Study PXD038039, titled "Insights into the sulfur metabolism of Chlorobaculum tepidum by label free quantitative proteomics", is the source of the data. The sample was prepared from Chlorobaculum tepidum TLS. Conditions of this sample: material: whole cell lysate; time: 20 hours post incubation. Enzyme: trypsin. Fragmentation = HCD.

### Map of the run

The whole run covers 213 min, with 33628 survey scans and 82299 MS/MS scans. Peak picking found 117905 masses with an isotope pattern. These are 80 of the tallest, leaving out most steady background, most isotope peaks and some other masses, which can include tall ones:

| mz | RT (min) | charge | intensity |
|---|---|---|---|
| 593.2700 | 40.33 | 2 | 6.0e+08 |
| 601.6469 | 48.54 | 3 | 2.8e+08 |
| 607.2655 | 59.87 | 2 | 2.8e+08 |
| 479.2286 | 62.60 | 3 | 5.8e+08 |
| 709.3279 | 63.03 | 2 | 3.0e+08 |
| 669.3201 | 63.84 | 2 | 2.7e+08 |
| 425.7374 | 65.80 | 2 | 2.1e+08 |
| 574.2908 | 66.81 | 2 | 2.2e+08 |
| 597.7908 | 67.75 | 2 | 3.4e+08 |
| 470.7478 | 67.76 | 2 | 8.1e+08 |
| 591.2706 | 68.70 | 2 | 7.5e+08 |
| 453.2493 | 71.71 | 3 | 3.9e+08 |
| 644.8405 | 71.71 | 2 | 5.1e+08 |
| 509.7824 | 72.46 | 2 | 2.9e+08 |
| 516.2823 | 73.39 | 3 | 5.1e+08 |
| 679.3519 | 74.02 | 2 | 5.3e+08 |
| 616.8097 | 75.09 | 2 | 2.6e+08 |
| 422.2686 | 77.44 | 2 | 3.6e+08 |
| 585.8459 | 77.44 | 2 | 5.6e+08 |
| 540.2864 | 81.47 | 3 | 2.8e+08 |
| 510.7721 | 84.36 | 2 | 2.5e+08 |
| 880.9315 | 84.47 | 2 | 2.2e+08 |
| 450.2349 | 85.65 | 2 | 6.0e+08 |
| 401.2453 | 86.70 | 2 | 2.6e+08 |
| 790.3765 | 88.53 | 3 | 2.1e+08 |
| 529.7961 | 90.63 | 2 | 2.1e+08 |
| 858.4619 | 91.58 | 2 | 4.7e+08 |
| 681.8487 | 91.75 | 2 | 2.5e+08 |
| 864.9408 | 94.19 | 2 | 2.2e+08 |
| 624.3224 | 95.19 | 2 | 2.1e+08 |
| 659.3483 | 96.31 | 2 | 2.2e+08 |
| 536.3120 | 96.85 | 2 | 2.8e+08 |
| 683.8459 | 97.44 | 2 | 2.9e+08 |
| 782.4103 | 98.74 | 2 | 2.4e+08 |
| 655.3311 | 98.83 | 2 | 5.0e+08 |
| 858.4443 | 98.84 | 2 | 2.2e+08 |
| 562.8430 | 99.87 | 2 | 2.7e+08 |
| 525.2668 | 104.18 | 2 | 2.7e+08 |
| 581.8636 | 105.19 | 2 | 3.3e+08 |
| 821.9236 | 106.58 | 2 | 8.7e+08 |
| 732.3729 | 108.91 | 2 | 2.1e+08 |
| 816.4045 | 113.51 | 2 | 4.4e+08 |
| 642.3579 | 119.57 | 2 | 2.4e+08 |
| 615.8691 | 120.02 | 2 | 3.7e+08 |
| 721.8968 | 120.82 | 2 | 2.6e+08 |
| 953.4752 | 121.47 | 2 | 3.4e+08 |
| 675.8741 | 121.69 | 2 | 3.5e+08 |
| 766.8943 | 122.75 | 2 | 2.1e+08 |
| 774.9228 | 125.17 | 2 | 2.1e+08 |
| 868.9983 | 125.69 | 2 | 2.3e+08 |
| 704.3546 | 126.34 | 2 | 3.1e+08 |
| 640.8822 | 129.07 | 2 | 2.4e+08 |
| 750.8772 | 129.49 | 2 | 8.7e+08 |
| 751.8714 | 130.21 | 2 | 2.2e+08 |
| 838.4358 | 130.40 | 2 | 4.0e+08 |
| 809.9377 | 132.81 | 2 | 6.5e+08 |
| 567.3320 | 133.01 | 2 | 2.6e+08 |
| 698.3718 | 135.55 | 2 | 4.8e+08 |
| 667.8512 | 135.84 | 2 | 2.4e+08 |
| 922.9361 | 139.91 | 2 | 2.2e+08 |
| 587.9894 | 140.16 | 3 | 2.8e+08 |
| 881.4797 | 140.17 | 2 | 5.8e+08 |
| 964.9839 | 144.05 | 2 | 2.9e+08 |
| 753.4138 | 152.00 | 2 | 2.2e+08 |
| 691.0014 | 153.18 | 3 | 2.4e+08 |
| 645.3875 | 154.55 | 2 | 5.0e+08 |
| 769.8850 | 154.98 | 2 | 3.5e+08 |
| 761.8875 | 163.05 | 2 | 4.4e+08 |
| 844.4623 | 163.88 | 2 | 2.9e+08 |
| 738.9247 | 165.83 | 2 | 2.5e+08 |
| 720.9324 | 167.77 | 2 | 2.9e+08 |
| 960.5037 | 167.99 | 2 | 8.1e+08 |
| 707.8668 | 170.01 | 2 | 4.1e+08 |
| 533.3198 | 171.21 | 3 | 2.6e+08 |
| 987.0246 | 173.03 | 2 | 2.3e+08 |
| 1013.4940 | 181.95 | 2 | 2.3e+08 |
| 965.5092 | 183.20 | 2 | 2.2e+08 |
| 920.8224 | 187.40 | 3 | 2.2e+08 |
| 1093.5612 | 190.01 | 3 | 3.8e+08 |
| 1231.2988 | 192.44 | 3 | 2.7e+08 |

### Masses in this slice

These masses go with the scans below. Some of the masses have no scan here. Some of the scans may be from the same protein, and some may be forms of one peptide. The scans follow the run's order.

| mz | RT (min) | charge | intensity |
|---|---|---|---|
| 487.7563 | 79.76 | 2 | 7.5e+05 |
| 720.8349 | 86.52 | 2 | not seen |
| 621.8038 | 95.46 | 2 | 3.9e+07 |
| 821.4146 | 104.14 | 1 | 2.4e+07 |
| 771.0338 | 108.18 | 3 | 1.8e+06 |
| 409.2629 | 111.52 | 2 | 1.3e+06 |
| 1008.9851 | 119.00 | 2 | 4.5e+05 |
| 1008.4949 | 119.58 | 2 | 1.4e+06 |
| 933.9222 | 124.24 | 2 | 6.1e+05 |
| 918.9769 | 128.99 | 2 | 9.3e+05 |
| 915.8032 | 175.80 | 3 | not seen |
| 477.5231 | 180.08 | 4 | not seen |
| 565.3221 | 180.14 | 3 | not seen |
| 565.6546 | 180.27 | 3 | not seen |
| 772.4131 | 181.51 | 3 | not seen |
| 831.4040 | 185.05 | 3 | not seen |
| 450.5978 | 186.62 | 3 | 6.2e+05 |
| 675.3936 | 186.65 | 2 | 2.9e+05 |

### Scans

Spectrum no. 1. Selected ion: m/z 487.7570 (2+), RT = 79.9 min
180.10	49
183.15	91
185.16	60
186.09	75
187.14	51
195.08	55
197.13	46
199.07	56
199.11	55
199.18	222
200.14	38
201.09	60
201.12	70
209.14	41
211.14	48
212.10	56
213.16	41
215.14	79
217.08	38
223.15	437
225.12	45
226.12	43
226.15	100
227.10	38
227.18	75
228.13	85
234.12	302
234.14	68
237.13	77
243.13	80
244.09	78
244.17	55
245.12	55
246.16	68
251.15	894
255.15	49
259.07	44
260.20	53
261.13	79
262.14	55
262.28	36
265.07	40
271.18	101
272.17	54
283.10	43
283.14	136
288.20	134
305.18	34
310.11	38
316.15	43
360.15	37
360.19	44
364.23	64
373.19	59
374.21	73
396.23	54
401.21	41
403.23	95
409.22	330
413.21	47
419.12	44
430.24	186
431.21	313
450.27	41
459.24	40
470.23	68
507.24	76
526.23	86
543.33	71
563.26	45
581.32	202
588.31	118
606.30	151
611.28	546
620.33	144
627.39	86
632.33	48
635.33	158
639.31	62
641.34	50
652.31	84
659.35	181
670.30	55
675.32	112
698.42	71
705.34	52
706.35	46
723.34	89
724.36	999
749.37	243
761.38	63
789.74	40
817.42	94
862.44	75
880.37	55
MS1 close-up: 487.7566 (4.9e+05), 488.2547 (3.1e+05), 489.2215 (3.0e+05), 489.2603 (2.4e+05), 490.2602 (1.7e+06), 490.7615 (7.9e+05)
Call: LHISDFSR (prob. 98%)
Source protein: DNA-directed DNA polymerase (CT2284, Q8KA84)
Annotated peaks: 223.15 is a2, 245.12 is y2-NH3, 251.15 is b2, 316.15 is int(ISD), 364.23 is b3, 409.22 is y3, 431.21 is y7++, 611.28 is y5, 706.35 is y6-H2O, 724.36 is y6
Looks chimeric with: LLELSDASK, 2+, precursor 488.27. Ions: 227.18 is b2, 234.14 is y2, 305.18 is y3, 507.24 is y5, 620.33 is y6, 749.37 is y7

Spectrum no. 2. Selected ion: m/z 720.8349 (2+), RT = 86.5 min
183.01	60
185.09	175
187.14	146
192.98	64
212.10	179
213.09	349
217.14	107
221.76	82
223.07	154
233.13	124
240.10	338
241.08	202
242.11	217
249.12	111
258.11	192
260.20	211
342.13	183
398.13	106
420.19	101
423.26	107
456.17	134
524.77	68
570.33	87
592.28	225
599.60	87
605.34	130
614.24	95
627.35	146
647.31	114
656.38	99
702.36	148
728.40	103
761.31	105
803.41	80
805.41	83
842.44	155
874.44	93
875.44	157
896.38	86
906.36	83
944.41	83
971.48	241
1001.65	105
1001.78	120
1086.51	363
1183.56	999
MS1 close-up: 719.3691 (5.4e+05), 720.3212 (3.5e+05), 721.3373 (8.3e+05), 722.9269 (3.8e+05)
Call: EQPDENTGFYLK (prob. 99%)
Source protein: DNA-directed DNA polymerase (CT2284, Q8KA84)
Annotated peaks: 185.09 is int(PD-CO), 213.09 is int(PD), 240.10 is b2-H2O, 241.08 is b2-NH3, 258.11 is b2, 260.20 is y2, 342.13 is int(PDE), 420.19 is int(NTGF), 423.26 is y3, 456.17 is int(PDEN), 570.33 is y4, 592.28 is y10++, 614.24 is int(PDENTG), 627.35 is y5, 647.31 is y11-H2O++, 728.40 is y6, 842.44 is y7, 971.48 is y8, 1086.51 is y9, 1183.56 is y10

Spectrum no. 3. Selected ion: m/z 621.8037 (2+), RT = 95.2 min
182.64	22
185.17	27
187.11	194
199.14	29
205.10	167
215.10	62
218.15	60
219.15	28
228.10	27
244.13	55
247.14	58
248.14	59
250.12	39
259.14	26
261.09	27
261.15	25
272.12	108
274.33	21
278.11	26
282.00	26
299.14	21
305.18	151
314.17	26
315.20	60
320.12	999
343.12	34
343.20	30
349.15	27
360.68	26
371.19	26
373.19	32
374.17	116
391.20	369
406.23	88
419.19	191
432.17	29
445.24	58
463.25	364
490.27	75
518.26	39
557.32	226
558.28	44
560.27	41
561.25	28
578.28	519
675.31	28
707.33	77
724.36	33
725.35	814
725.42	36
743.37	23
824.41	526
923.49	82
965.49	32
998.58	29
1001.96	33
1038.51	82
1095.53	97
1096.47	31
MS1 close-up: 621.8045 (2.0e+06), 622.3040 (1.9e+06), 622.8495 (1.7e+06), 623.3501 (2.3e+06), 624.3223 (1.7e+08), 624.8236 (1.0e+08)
Call: NYALLDYNEK (prob. 85%) or another sequence or form (prob. 15%)
Source protein: DNA-directed DNA polymerase (CT2284, Q8KA84)
Annotated peaks: 250.12 is a2, 261.09 is b2-NH3, 278.11 is b2, 349.15 is b3, 391.20 is y6++, 557.32 is b5-H2O, 965.49 is y8, 1096.47 is b9

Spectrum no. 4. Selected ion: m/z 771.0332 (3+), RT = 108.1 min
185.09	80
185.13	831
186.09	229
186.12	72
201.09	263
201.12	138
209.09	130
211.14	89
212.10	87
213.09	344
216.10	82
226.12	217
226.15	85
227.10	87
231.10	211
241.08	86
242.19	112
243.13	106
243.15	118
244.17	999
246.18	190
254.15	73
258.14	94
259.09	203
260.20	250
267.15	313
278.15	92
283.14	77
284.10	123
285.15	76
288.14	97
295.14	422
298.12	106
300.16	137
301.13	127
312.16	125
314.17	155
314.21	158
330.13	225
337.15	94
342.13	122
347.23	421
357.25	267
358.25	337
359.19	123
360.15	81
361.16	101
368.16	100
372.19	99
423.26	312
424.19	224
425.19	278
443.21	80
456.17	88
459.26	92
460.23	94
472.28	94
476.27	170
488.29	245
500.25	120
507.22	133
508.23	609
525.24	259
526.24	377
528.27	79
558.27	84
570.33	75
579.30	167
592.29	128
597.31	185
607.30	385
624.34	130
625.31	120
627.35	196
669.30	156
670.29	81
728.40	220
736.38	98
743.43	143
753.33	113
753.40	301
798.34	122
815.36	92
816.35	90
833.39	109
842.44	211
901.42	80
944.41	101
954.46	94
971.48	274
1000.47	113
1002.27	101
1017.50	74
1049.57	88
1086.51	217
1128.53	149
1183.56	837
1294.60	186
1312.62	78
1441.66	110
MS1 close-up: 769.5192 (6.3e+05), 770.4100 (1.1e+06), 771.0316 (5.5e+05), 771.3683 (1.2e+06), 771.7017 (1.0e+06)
Compared with scan 2, this peptide measures about 870.42 Da heavier. Shared peaks include that scan's y4, y5, y6, y7, y8, y9, y10 and y10++. Shifted by that mass: that scan's b2 to 1128.53 (b9 here).
Call: LAEEWNKEQPDENTGFYLK (prob. 99%)
Source protein: DNA-directed DNA polymerase (CT2284, Q8KA84)
Annotated peaks: 185.13 is b2, 242.19 is y2-H2O, 260.20 is y2, 314.17 is b3, 330.13 is int(AEE), 342.13 is int(PDE), 368.16 is int(GFY), 372.19 is int(NKE), 423.26 is y3, 443.21 is b4, 456.17 is int(PDEN), 500.25 is int(NKEQ), 558.27 is int(EWNK), 570.33 is y4, 592.29 is y10++, 627.35 is y5, 728.40 is y6, 833.39 is y14-NH3++, 842.44 is y7, 954.46 is y8-NH3, 971.48 is y8, 1000.47 is b8, 1086.51 is y9, 1128.53 is b9, 1183.56 is y10, 1294.60 is y11-NH3

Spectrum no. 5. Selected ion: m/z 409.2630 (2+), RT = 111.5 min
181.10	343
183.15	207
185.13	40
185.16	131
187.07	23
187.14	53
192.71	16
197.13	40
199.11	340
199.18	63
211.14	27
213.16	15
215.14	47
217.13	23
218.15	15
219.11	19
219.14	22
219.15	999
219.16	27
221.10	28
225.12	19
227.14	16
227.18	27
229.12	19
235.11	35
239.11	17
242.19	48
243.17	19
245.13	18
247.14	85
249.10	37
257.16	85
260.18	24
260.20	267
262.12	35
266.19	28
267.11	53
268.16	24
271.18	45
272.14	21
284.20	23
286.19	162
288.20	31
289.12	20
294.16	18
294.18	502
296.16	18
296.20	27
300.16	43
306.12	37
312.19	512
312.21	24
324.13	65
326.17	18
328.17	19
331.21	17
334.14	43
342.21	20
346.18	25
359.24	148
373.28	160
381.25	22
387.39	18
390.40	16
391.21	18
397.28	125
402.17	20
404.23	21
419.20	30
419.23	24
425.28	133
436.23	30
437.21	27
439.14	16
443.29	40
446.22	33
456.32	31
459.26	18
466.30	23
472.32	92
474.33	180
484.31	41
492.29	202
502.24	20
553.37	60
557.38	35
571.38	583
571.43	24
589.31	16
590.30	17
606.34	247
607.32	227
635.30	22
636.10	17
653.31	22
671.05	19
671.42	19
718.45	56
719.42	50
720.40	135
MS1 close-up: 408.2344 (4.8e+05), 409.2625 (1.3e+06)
Call: VFPTILK (prob. 99%)
Source protein: DNA-directed DNA polymerase (CT2284, Q8KA84)
Annotated peaks: 219.15 is a2, 242.19 is y2-H2O, 243.17 is y2-NH3, 247.14 is b2, 260.20 is y2, 286.19 is y5++, 294.18 is int(PTI-H2O), 312.19 is int(PTI), 328.17 is int(FPT-H2O), 346.18 is int(FPT), 373.28 is y3, 425.28 is int(PTIL), 456.32 is y4-H2O, 459.26 is int(FPTI), 474.33 is y4, 553.37 is y5-H2O, 571.38 is y5, 718.45 is y6
Looks chimeric with: EHGITNVLALR, 3+, precursor 408.23. Ions: 267.11 is b2, 288.20 is y2, 324.13 is b3, 359.24 is y3, 437.21 is b4, 472.32 is y4

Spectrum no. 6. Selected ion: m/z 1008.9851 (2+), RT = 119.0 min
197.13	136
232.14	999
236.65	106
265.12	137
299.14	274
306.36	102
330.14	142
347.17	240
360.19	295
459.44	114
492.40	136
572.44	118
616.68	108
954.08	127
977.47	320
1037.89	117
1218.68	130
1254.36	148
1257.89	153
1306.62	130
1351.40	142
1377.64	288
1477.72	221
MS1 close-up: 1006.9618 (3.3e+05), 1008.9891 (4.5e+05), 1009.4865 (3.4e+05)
Call: ITYYVAGTGNPASFVEN[+0.9840]GR (prob. 90%)
Source protein: DNA-directed DNA polymerase (CT2284, Q8KA84)
Annotated peaks: 197.13 is b2-H2O, 232.14 is y2, 265.12 is int(TY), 330.14 is y3-NH3, 347.17 is y3, 360.19 is b3-H2O, 977.47 is y9, 1377.64 is y14

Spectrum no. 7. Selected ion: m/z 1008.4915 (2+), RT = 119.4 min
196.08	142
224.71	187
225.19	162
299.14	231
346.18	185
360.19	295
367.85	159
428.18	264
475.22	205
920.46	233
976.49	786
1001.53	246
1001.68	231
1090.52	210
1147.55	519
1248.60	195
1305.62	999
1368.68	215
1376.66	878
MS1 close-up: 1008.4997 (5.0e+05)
Relative to scan 6, this peptide measures about 0.99 Da lighter. Moved by the same mass: scan 6's y3 to 346.18, y9 to 976.49, y14 to 1376.66.
Call: ITYYVAGTGNPASFVENGR (prob. 90%)
Source protein: DNA-directed DNA polymerase (CT2284, Q8KA84)
Annotated peaks: 346.18 is y3, 360.19 is b3-H2O, 428.18 is int(TYY), 475.22 is y4, 976.49 is y9, 1090.52 is y10, 1147.55 is y11, 1248.60 is y12, 1305.62 is y13, 1376.66 is y14

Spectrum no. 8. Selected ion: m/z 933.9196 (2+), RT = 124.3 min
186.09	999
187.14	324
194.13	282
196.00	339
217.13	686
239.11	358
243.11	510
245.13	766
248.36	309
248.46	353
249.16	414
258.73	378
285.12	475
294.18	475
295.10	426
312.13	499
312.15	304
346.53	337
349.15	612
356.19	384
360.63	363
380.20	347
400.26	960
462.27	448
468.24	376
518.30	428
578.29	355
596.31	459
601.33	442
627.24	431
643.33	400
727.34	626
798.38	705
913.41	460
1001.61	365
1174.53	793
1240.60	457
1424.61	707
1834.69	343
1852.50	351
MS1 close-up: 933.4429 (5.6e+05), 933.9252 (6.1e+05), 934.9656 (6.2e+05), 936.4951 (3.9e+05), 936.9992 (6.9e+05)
Call: GNASLSYNFDAMQSSFK (prob. 99%)
Source protein: DNA-directed DNA polymerase (CT2284, Q8KA84)
Annotated peaks: 243.11 is b3, 294.18 is y2, 312.13 is b4-H2O, 468.24 is y4, 578.29 is y5-H2O, 596.31 is y5, 727.34 is y6, 798.38 is y7, 913.41 is y8, 1174.53 is y10, 1424.61 is y12

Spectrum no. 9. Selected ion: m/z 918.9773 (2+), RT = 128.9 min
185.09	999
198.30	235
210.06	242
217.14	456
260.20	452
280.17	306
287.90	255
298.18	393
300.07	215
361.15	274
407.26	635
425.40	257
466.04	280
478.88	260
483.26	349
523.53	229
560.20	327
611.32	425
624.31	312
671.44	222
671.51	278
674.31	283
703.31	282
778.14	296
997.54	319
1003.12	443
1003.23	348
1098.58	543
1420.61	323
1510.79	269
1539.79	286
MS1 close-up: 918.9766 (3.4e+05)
Call: PSIGQQQTGGFTEVFIK (prob. 99%)
Source protein: DNA-directed DNA polymerase (CT2284, Q8KA84)
Annotated peaks: 185.09 is b2, 260.20 is y2, 280.17 is b3-H2O, 298.18 is b3, 407.26 is y3, 483.26 is b5, 611.32 is b6, 997.54 is y9, 1098.58 is y10, 1539.79 is y14

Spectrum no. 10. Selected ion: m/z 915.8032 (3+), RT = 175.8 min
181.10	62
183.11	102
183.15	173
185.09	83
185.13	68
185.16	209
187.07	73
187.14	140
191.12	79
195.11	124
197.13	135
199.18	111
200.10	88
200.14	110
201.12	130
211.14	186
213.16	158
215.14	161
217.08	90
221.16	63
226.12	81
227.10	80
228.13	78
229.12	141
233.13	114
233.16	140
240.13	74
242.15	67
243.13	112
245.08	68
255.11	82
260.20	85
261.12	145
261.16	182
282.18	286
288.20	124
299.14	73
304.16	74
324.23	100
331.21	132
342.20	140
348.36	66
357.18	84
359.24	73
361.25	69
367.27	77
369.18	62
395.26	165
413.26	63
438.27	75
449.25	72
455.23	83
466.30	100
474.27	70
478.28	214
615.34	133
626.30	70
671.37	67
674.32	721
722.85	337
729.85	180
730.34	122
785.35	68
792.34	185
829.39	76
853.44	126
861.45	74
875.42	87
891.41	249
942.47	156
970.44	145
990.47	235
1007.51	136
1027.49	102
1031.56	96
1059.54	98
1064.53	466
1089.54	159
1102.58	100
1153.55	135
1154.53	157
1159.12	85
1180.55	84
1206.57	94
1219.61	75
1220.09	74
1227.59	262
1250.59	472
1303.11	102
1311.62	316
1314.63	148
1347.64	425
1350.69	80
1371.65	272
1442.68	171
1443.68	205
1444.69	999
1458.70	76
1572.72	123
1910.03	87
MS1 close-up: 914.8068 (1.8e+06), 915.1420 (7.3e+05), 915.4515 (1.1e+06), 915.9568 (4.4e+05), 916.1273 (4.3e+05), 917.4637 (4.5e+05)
Call: VIEVDTDGIFLVPPPYVVTEEEER (prob. 99%)
Source protein: DNA-directed DNA polymerase (CT2284, Q8KA84)
Annotated peaks: 185.16 is a2, 213.16 is b2, 304.16 is y2, 342.20 is b3, 455.23 is int(PPPY), 674.32 is y11++, 722.85 is y12++, 792.34 is y6, 829.39 is b8, 891.41 is y7, 942.47 is b9, 990.47 is y8, 1089.54 is b10, 1250.59 is y10, 1347.64 is y11, 1444.69 is y12

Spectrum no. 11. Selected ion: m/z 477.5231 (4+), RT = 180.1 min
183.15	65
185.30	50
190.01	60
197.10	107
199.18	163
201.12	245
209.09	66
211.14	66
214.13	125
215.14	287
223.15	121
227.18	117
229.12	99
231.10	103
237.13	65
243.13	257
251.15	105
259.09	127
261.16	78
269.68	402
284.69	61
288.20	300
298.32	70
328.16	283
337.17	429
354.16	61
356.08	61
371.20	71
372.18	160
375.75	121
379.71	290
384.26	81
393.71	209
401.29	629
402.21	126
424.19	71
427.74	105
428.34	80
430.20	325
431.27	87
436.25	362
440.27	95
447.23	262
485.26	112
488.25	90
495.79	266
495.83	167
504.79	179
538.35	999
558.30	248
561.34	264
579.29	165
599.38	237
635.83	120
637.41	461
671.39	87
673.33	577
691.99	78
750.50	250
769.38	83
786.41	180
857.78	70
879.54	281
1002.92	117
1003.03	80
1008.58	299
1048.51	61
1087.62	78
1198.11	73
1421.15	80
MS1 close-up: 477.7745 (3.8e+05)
Call: GRSEKDLLEELVHIIR (prob. 99%)
Source protein: DNA-directed DNA polymerase (CT2284, Q8KA84)
Annotated peaks: 197.10 is b2-NH3, 199.18 is int(LL-CO), 201.12 is int(DL-CO), 214.13 is b2, 215.14 is int(LE-CO), 223.15 is int(HI-CO), 227.18 is int(LL), 229.12 is int(DL), 231.10 is int(EE-CO), 237.13 is int(VH), 243.13 is int(LE), 251.15 is int(HI), 259.09 is int(EE), 269.68 is y4++, 288.20 is y2, 328.16 is b6-H2O++, 337.17 is b6++, 354.16 is int(LEE-H2O), 372.18 is int(LEE), 375.75 is y6++, 384.26 is y3-NH3, 393.71 is b7++, 401.29 is y3, 402.21 is a4, 430.20 is b4, 431.27 is y7-H2O++, 440.27 is y7++, 485.26 is int(LLEE), 495.79 is y8-H2O++, 504.79 is y8++, 538.35 is y4, 558.30 is b5, 561.34 is y9++, 579.29 is b10++, 635.83 is b11++, 637.41 is y5, 673.33 is b6, 750.50 is y6, 769.38 is b7-NH3, 786.41 is b7, 879.54 is y7, 1008.58 is y8

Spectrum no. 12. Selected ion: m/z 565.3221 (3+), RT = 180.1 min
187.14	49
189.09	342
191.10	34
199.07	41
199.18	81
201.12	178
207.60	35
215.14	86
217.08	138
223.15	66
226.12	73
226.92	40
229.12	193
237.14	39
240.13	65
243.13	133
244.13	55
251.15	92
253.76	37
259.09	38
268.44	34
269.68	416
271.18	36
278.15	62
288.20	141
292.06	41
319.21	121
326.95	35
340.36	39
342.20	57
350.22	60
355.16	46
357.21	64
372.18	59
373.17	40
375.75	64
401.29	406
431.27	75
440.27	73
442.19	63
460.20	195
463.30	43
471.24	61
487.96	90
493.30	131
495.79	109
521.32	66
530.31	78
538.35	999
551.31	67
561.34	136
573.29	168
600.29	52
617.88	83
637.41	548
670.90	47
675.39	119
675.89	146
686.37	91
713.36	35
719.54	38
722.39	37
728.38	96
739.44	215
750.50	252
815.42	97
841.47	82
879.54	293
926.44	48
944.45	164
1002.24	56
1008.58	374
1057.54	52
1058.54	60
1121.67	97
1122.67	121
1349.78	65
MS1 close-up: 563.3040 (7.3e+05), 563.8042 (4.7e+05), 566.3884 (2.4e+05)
Against scan 11, the neutral mass is about 213.12 Da lighter. Recurring here: scan 11's y4++, y5, y6, y6++, y7, y7++, y8 and y9++. Moved by the same mass: that scan's b4 to 217.08 (b2 here), b6 to 460.20 (b4 here), b7 to 573.29 (b5 here).
Call: SEKDLLEELVHIIR (prob. 99%)
Source protein: DNA-directed DNA polymerase (CT2284, Q8KA84)
Annotated peaks: 189.09 is a2, 199.07 is b2-H2O, 201.12 is int(DL-CO), 215.14 is int(LE-CO), 217.08 is b2, 223.15 is int(HI-CO), 229.12 is int(DL), 237.14 is int(VH), 243.13 is int(LE), 244.13 is int(KD), 251.15 is int(HI), 259.09 is int(EE), 269.68 is y4++, 271.18 is y2-NH3, 288.20 is y2, 319.21 is y5++, 342.20 is int(DLL), 350.22 is int(LVH), 355.16 is int(EKD-H2O), 357.21 is int(KDL), 372.18 is int(LEE), 373.17 is int(EKD), 375.75 is y6++, 401.29 is y3, 431.27 is y7-H2O++, 440.27 is y7++, 442.19 is b4-H2O, 460.20 is b4, 463.30 is int(LVHI), 471.24 is int(DLLE), 493.30 is y12+++, 495.79 is y8-H2O++, 521.32 is y4-NH3, 538.35 is y4, 561.34 is y9++, 573.29 is b5, 617.88 is y10++, 637.41 is y5, 675.39 is y11++, 675.89 is y11++ isotope, 686.37 is b6, 739.44 is y12++, 750.50 is y6, 815.42 is b7, 879.54 is y7, 926.44 is b8-H2O, 944.45 is b8, 1008.58 is y8, 1057.54 is b9, 1058.54 is b9 isotope, 1121.67 is y9, 1122.67 is y9 isotope, 1349.78 is y11

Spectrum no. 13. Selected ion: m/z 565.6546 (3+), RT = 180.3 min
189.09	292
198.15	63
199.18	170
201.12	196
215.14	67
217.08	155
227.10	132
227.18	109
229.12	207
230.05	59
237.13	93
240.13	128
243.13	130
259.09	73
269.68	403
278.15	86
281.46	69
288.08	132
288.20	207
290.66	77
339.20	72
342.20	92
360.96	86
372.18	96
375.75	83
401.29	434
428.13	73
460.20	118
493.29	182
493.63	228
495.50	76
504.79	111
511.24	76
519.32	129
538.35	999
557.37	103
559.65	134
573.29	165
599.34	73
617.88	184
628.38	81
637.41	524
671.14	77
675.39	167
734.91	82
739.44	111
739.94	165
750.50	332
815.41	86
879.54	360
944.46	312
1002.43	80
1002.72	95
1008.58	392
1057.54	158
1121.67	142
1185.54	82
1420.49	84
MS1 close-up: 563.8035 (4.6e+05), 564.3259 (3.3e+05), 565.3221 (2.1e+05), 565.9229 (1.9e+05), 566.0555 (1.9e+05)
Call: SEKDLLEELVHIIR isolated at M+1 (prob. 99%)
Source protein: DNA-directed DNA polymerase (CT2284, Q8KA84)
Annotated peaks: 189.09 is a2, 199.18 is int(LL-CO), 201.12 is int(DL-CO), 215.14 is int(LE-CO), 217.08 is b2, 227.18 is int(LL), 229.12 is int(DL), 237.13 is int(VH), 243.13 is int(LE), 259.09 is int(EE), 269.68 is y4++, 288.20 is y2, 342.20 is int(DLL), 372.18 is int(LEE), 375.75 is y6++, 401.29 is y3, 460.20 is b4, 493.29 is y12+++, 493.63 is y12+++ isotope, 504.79 is y8++, 538.35 is y4, 573.29 is b5, 617.88 is y10++, 637.41 is y5, 675.39 is y11++, 739.44 is y12++, 739.94 is y12++ isotope, 750.50 is y6, 815.41 is b7, 879.54 is y7, 944.46 is b8, 1008.58 is y8, 1057.54 is b9, 1121.67 is y9

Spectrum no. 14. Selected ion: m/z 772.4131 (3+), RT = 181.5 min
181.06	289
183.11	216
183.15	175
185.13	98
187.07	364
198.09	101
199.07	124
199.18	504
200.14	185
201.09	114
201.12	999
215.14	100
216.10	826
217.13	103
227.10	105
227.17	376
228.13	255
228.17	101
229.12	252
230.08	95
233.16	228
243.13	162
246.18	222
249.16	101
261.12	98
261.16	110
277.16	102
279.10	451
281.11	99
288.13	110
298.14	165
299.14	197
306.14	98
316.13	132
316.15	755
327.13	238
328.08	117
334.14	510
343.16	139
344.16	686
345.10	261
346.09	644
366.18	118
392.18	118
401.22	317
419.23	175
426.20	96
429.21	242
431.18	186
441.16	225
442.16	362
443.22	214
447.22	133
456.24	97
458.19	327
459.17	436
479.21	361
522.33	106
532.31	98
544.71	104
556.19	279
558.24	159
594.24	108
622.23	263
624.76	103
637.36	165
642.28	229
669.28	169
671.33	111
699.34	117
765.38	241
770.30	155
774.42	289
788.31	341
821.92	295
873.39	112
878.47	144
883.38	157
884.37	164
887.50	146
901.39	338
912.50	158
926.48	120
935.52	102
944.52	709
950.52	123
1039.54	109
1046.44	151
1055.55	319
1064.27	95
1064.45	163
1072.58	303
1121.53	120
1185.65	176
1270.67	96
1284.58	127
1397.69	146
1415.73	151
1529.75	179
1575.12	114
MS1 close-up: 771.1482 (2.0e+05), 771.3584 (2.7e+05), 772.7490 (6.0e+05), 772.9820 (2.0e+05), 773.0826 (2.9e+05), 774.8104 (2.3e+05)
Call: EGFILLLNDDIQGLHDLYVK (prob. 99%)
Source protein: DNA-directed DNA polymerase (CT2284, Q8KA84)
Annotated peaks: 187.07 is b2, 228.17 is y2-H2O, 246.18 is y2, 306.14 is a3, 316.13 is b3-H2O, 334.14 is b3, 343.16 is int(LND), 345.10 is int(NDD), 366.18 is int(LHD), 392.18 is int(DLY), 419.23 is a4, 429.21 is b4-H2O, 447.22 is b4, 456.24 is int(LLND), 458.19 is int(LNDD), 522.33 is y4, 637.36 is y5, 765.38 is y13++, 774.42 is y6, 821.92 is y14++, 878.47 is y15++, 887.50 is y7, 944.52 is y8, 1055.55 is y9-NH3, 1072.58 is y9, 1185.65 is y10, 1415.73 is y12, 1529.75 is y13

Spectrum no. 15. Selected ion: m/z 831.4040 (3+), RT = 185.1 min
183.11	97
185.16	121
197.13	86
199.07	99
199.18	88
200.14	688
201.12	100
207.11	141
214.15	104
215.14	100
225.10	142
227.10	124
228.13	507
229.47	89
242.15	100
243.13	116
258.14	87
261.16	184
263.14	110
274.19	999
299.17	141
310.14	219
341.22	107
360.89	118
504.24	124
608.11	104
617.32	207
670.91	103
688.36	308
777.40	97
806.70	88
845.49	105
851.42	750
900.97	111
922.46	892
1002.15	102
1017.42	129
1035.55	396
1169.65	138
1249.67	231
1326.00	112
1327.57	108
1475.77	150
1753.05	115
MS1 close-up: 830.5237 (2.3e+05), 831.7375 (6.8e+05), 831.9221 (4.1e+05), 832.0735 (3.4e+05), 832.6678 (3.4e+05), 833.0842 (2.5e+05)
Call: NIASTWDDNPETLLAYALDDVR (prob. 99%)
Source protein: DNA-directed DNA polymerase (CT2284, Q8KA84)
Annotated peaks: 197.13 is int(TL-H2O), 200.14 is a2, 215.14 is int(TL), 227.10 is int(PE), 228.13 is b2, 274.19 is y2, 299.17 is b3, 504.24 is y4, 617.32 is y5, 688.36 is y6, 851.42 is y7, 922.46 is y8, 1017.42 is b9, 1035.55 is y9, 1249.67 is y11, 1475.77 is y13

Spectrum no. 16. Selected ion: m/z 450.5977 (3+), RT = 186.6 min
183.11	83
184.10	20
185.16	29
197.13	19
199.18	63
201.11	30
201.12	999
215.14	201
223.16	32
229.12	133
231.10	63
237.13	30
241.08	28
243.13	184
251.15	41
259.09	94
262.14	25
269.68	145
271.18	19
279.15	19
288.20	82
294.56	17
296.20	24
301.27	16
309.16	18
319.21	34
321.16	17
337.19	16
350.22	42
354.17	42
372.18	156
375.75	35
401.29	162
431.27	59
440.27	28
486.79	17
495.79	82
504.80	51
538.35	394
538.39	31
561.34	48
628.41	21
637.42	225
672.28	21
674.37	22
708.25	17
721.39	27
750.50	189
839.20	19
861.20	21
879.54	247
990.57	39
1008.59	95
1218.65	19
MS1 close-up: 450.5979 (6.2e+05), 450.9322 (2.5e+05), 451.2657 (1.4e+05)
Against scan 12, the neutral mass is about 344.17 Da lighter. Shared peaks include that scan's y5, y5++, y6, y6++, y7, y7++, y8 and y9++. Shifted by that mass: that scan's b5 to 229.12 (b2 here).
Call: DLLEELVHIIR (prob. 99%)
Source protein: DNA-directed DNA polymerase (CT2284, Q8KA84)
Annotated peaks: 201.12 is a2, 215.14 is int(LE-CO), 223.16 is int(HI-CO), 229.12 is b2, 231.10 is int(EE-CO), 237.13 is int(VH), 241.08 is int(EE-H2O), 243.13 is int(LE), 251.15 is int(HI), 259.09 is int(EE), 269.68 is y4++, 271.18 is y2-NH3, 288.20 is y2, 319.21 is y5++, 350.22 is int(LVH), 354.17 is int(LEE-H2O), 372.18 is int(LEE), 375.75 is y6++, 401.29 is y3, 431.27 is y7-H2O++, 440.27 is y7++, 495.79 is y8-H2O++, 504.80 is y8++, 538.35 is y4, 561.34 is y9++, 637.42 is y5, 750.50 is y6, 879.54 is y7, 990.57 is y8-H2O, 1008.59 is y8

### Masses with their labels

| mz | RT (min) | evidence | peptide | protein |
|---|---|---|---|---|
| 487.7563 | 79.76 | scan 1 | LHISDFSR | DNA-directed DNA polymerase (Q8KA84) |
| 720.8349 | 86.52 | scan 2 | EQPDENTGFYLK | DNA-directed DNA polymerase (Q8KA84) |
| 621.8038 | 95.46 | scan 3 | NYALLDYNEK | DNA-directed DNA polymerase (Q8KA84) |
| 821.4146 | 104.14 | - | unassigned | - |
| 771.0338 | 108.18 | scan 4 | LAEEWNKEQPDENTGFYLK | DNA-directed DNA polymerase (Q8KA84) |
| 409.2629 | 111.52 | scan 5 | VFPTILK | DNA-directed DNA polymerase (Q8KA84) |
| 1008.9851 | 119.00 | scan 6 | ITYYVAGTGNPASFVEN[+0.9840]GR | DNA-directed DNA polymerase (Q8KA84) |
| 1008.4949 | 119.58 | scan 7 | ITYYVAGTGNPASFVENGR | DNA-directed DNA polymerase (Q8KA84) |
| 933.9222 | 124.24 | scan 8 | GNASLSYNFDAMQSSFK | DNA-directed DNA polymerase (Q8KA84) |
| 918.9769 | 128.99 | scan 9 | PSIGQQQTGGFTEVFIK | DNA-directed DNA polymerase (Q8KA84) |
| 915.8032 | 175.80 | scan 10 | VIEVDTDGIFLVPPPYVVTEEEER | DNA-directed DNA polymerase (Q8KA84) |
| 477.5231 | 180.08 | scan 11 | GRSEKDLLEELVHIIR | DNA-directed DNA polymerase (Q8KA84) |
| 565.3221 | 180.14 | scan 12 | SEKDLLEELVHIIR | DNA-directed DNA polymerase (Q8KA84) |
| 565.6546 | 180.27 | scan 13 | SEKDLLEELVHIIR isolated at M+1 | DNA-directed DNA polymerase (Q8KA84) |
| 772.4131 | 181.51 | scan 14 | EGFILLLNDDIQGLHDLYVK | DNA-directed DNA polymerase (Q8KA84) |
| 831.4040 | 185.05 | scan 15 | NIASTWDDNPETLLAYALDDVR | DNA-directed DNA polymerase (Q8KA84) |
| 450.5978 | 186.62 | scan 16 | DLLEELVHIIR | DNA-directed DNA polymerase (Q8KA84) |
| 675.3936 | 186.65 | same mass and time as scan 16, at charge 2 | DLLEELVHIIR | DNA-directed DNA polymerase (Q8KA84) |

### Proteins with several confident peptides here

- Scans 1, 2, 3, 4, 5, 6, 7, 8, 9, 10, 11, 12, 13, 14, 15 and 16: 14 peptides of DNA-directed DNA polymerase (CT2284, Q8KA84). These scans cover residues 210-225, 334-355, 409-425, 458-464, 484-500, 548-571, 603-612, 635-654, 664-671 and 713-750 of its 806 residues.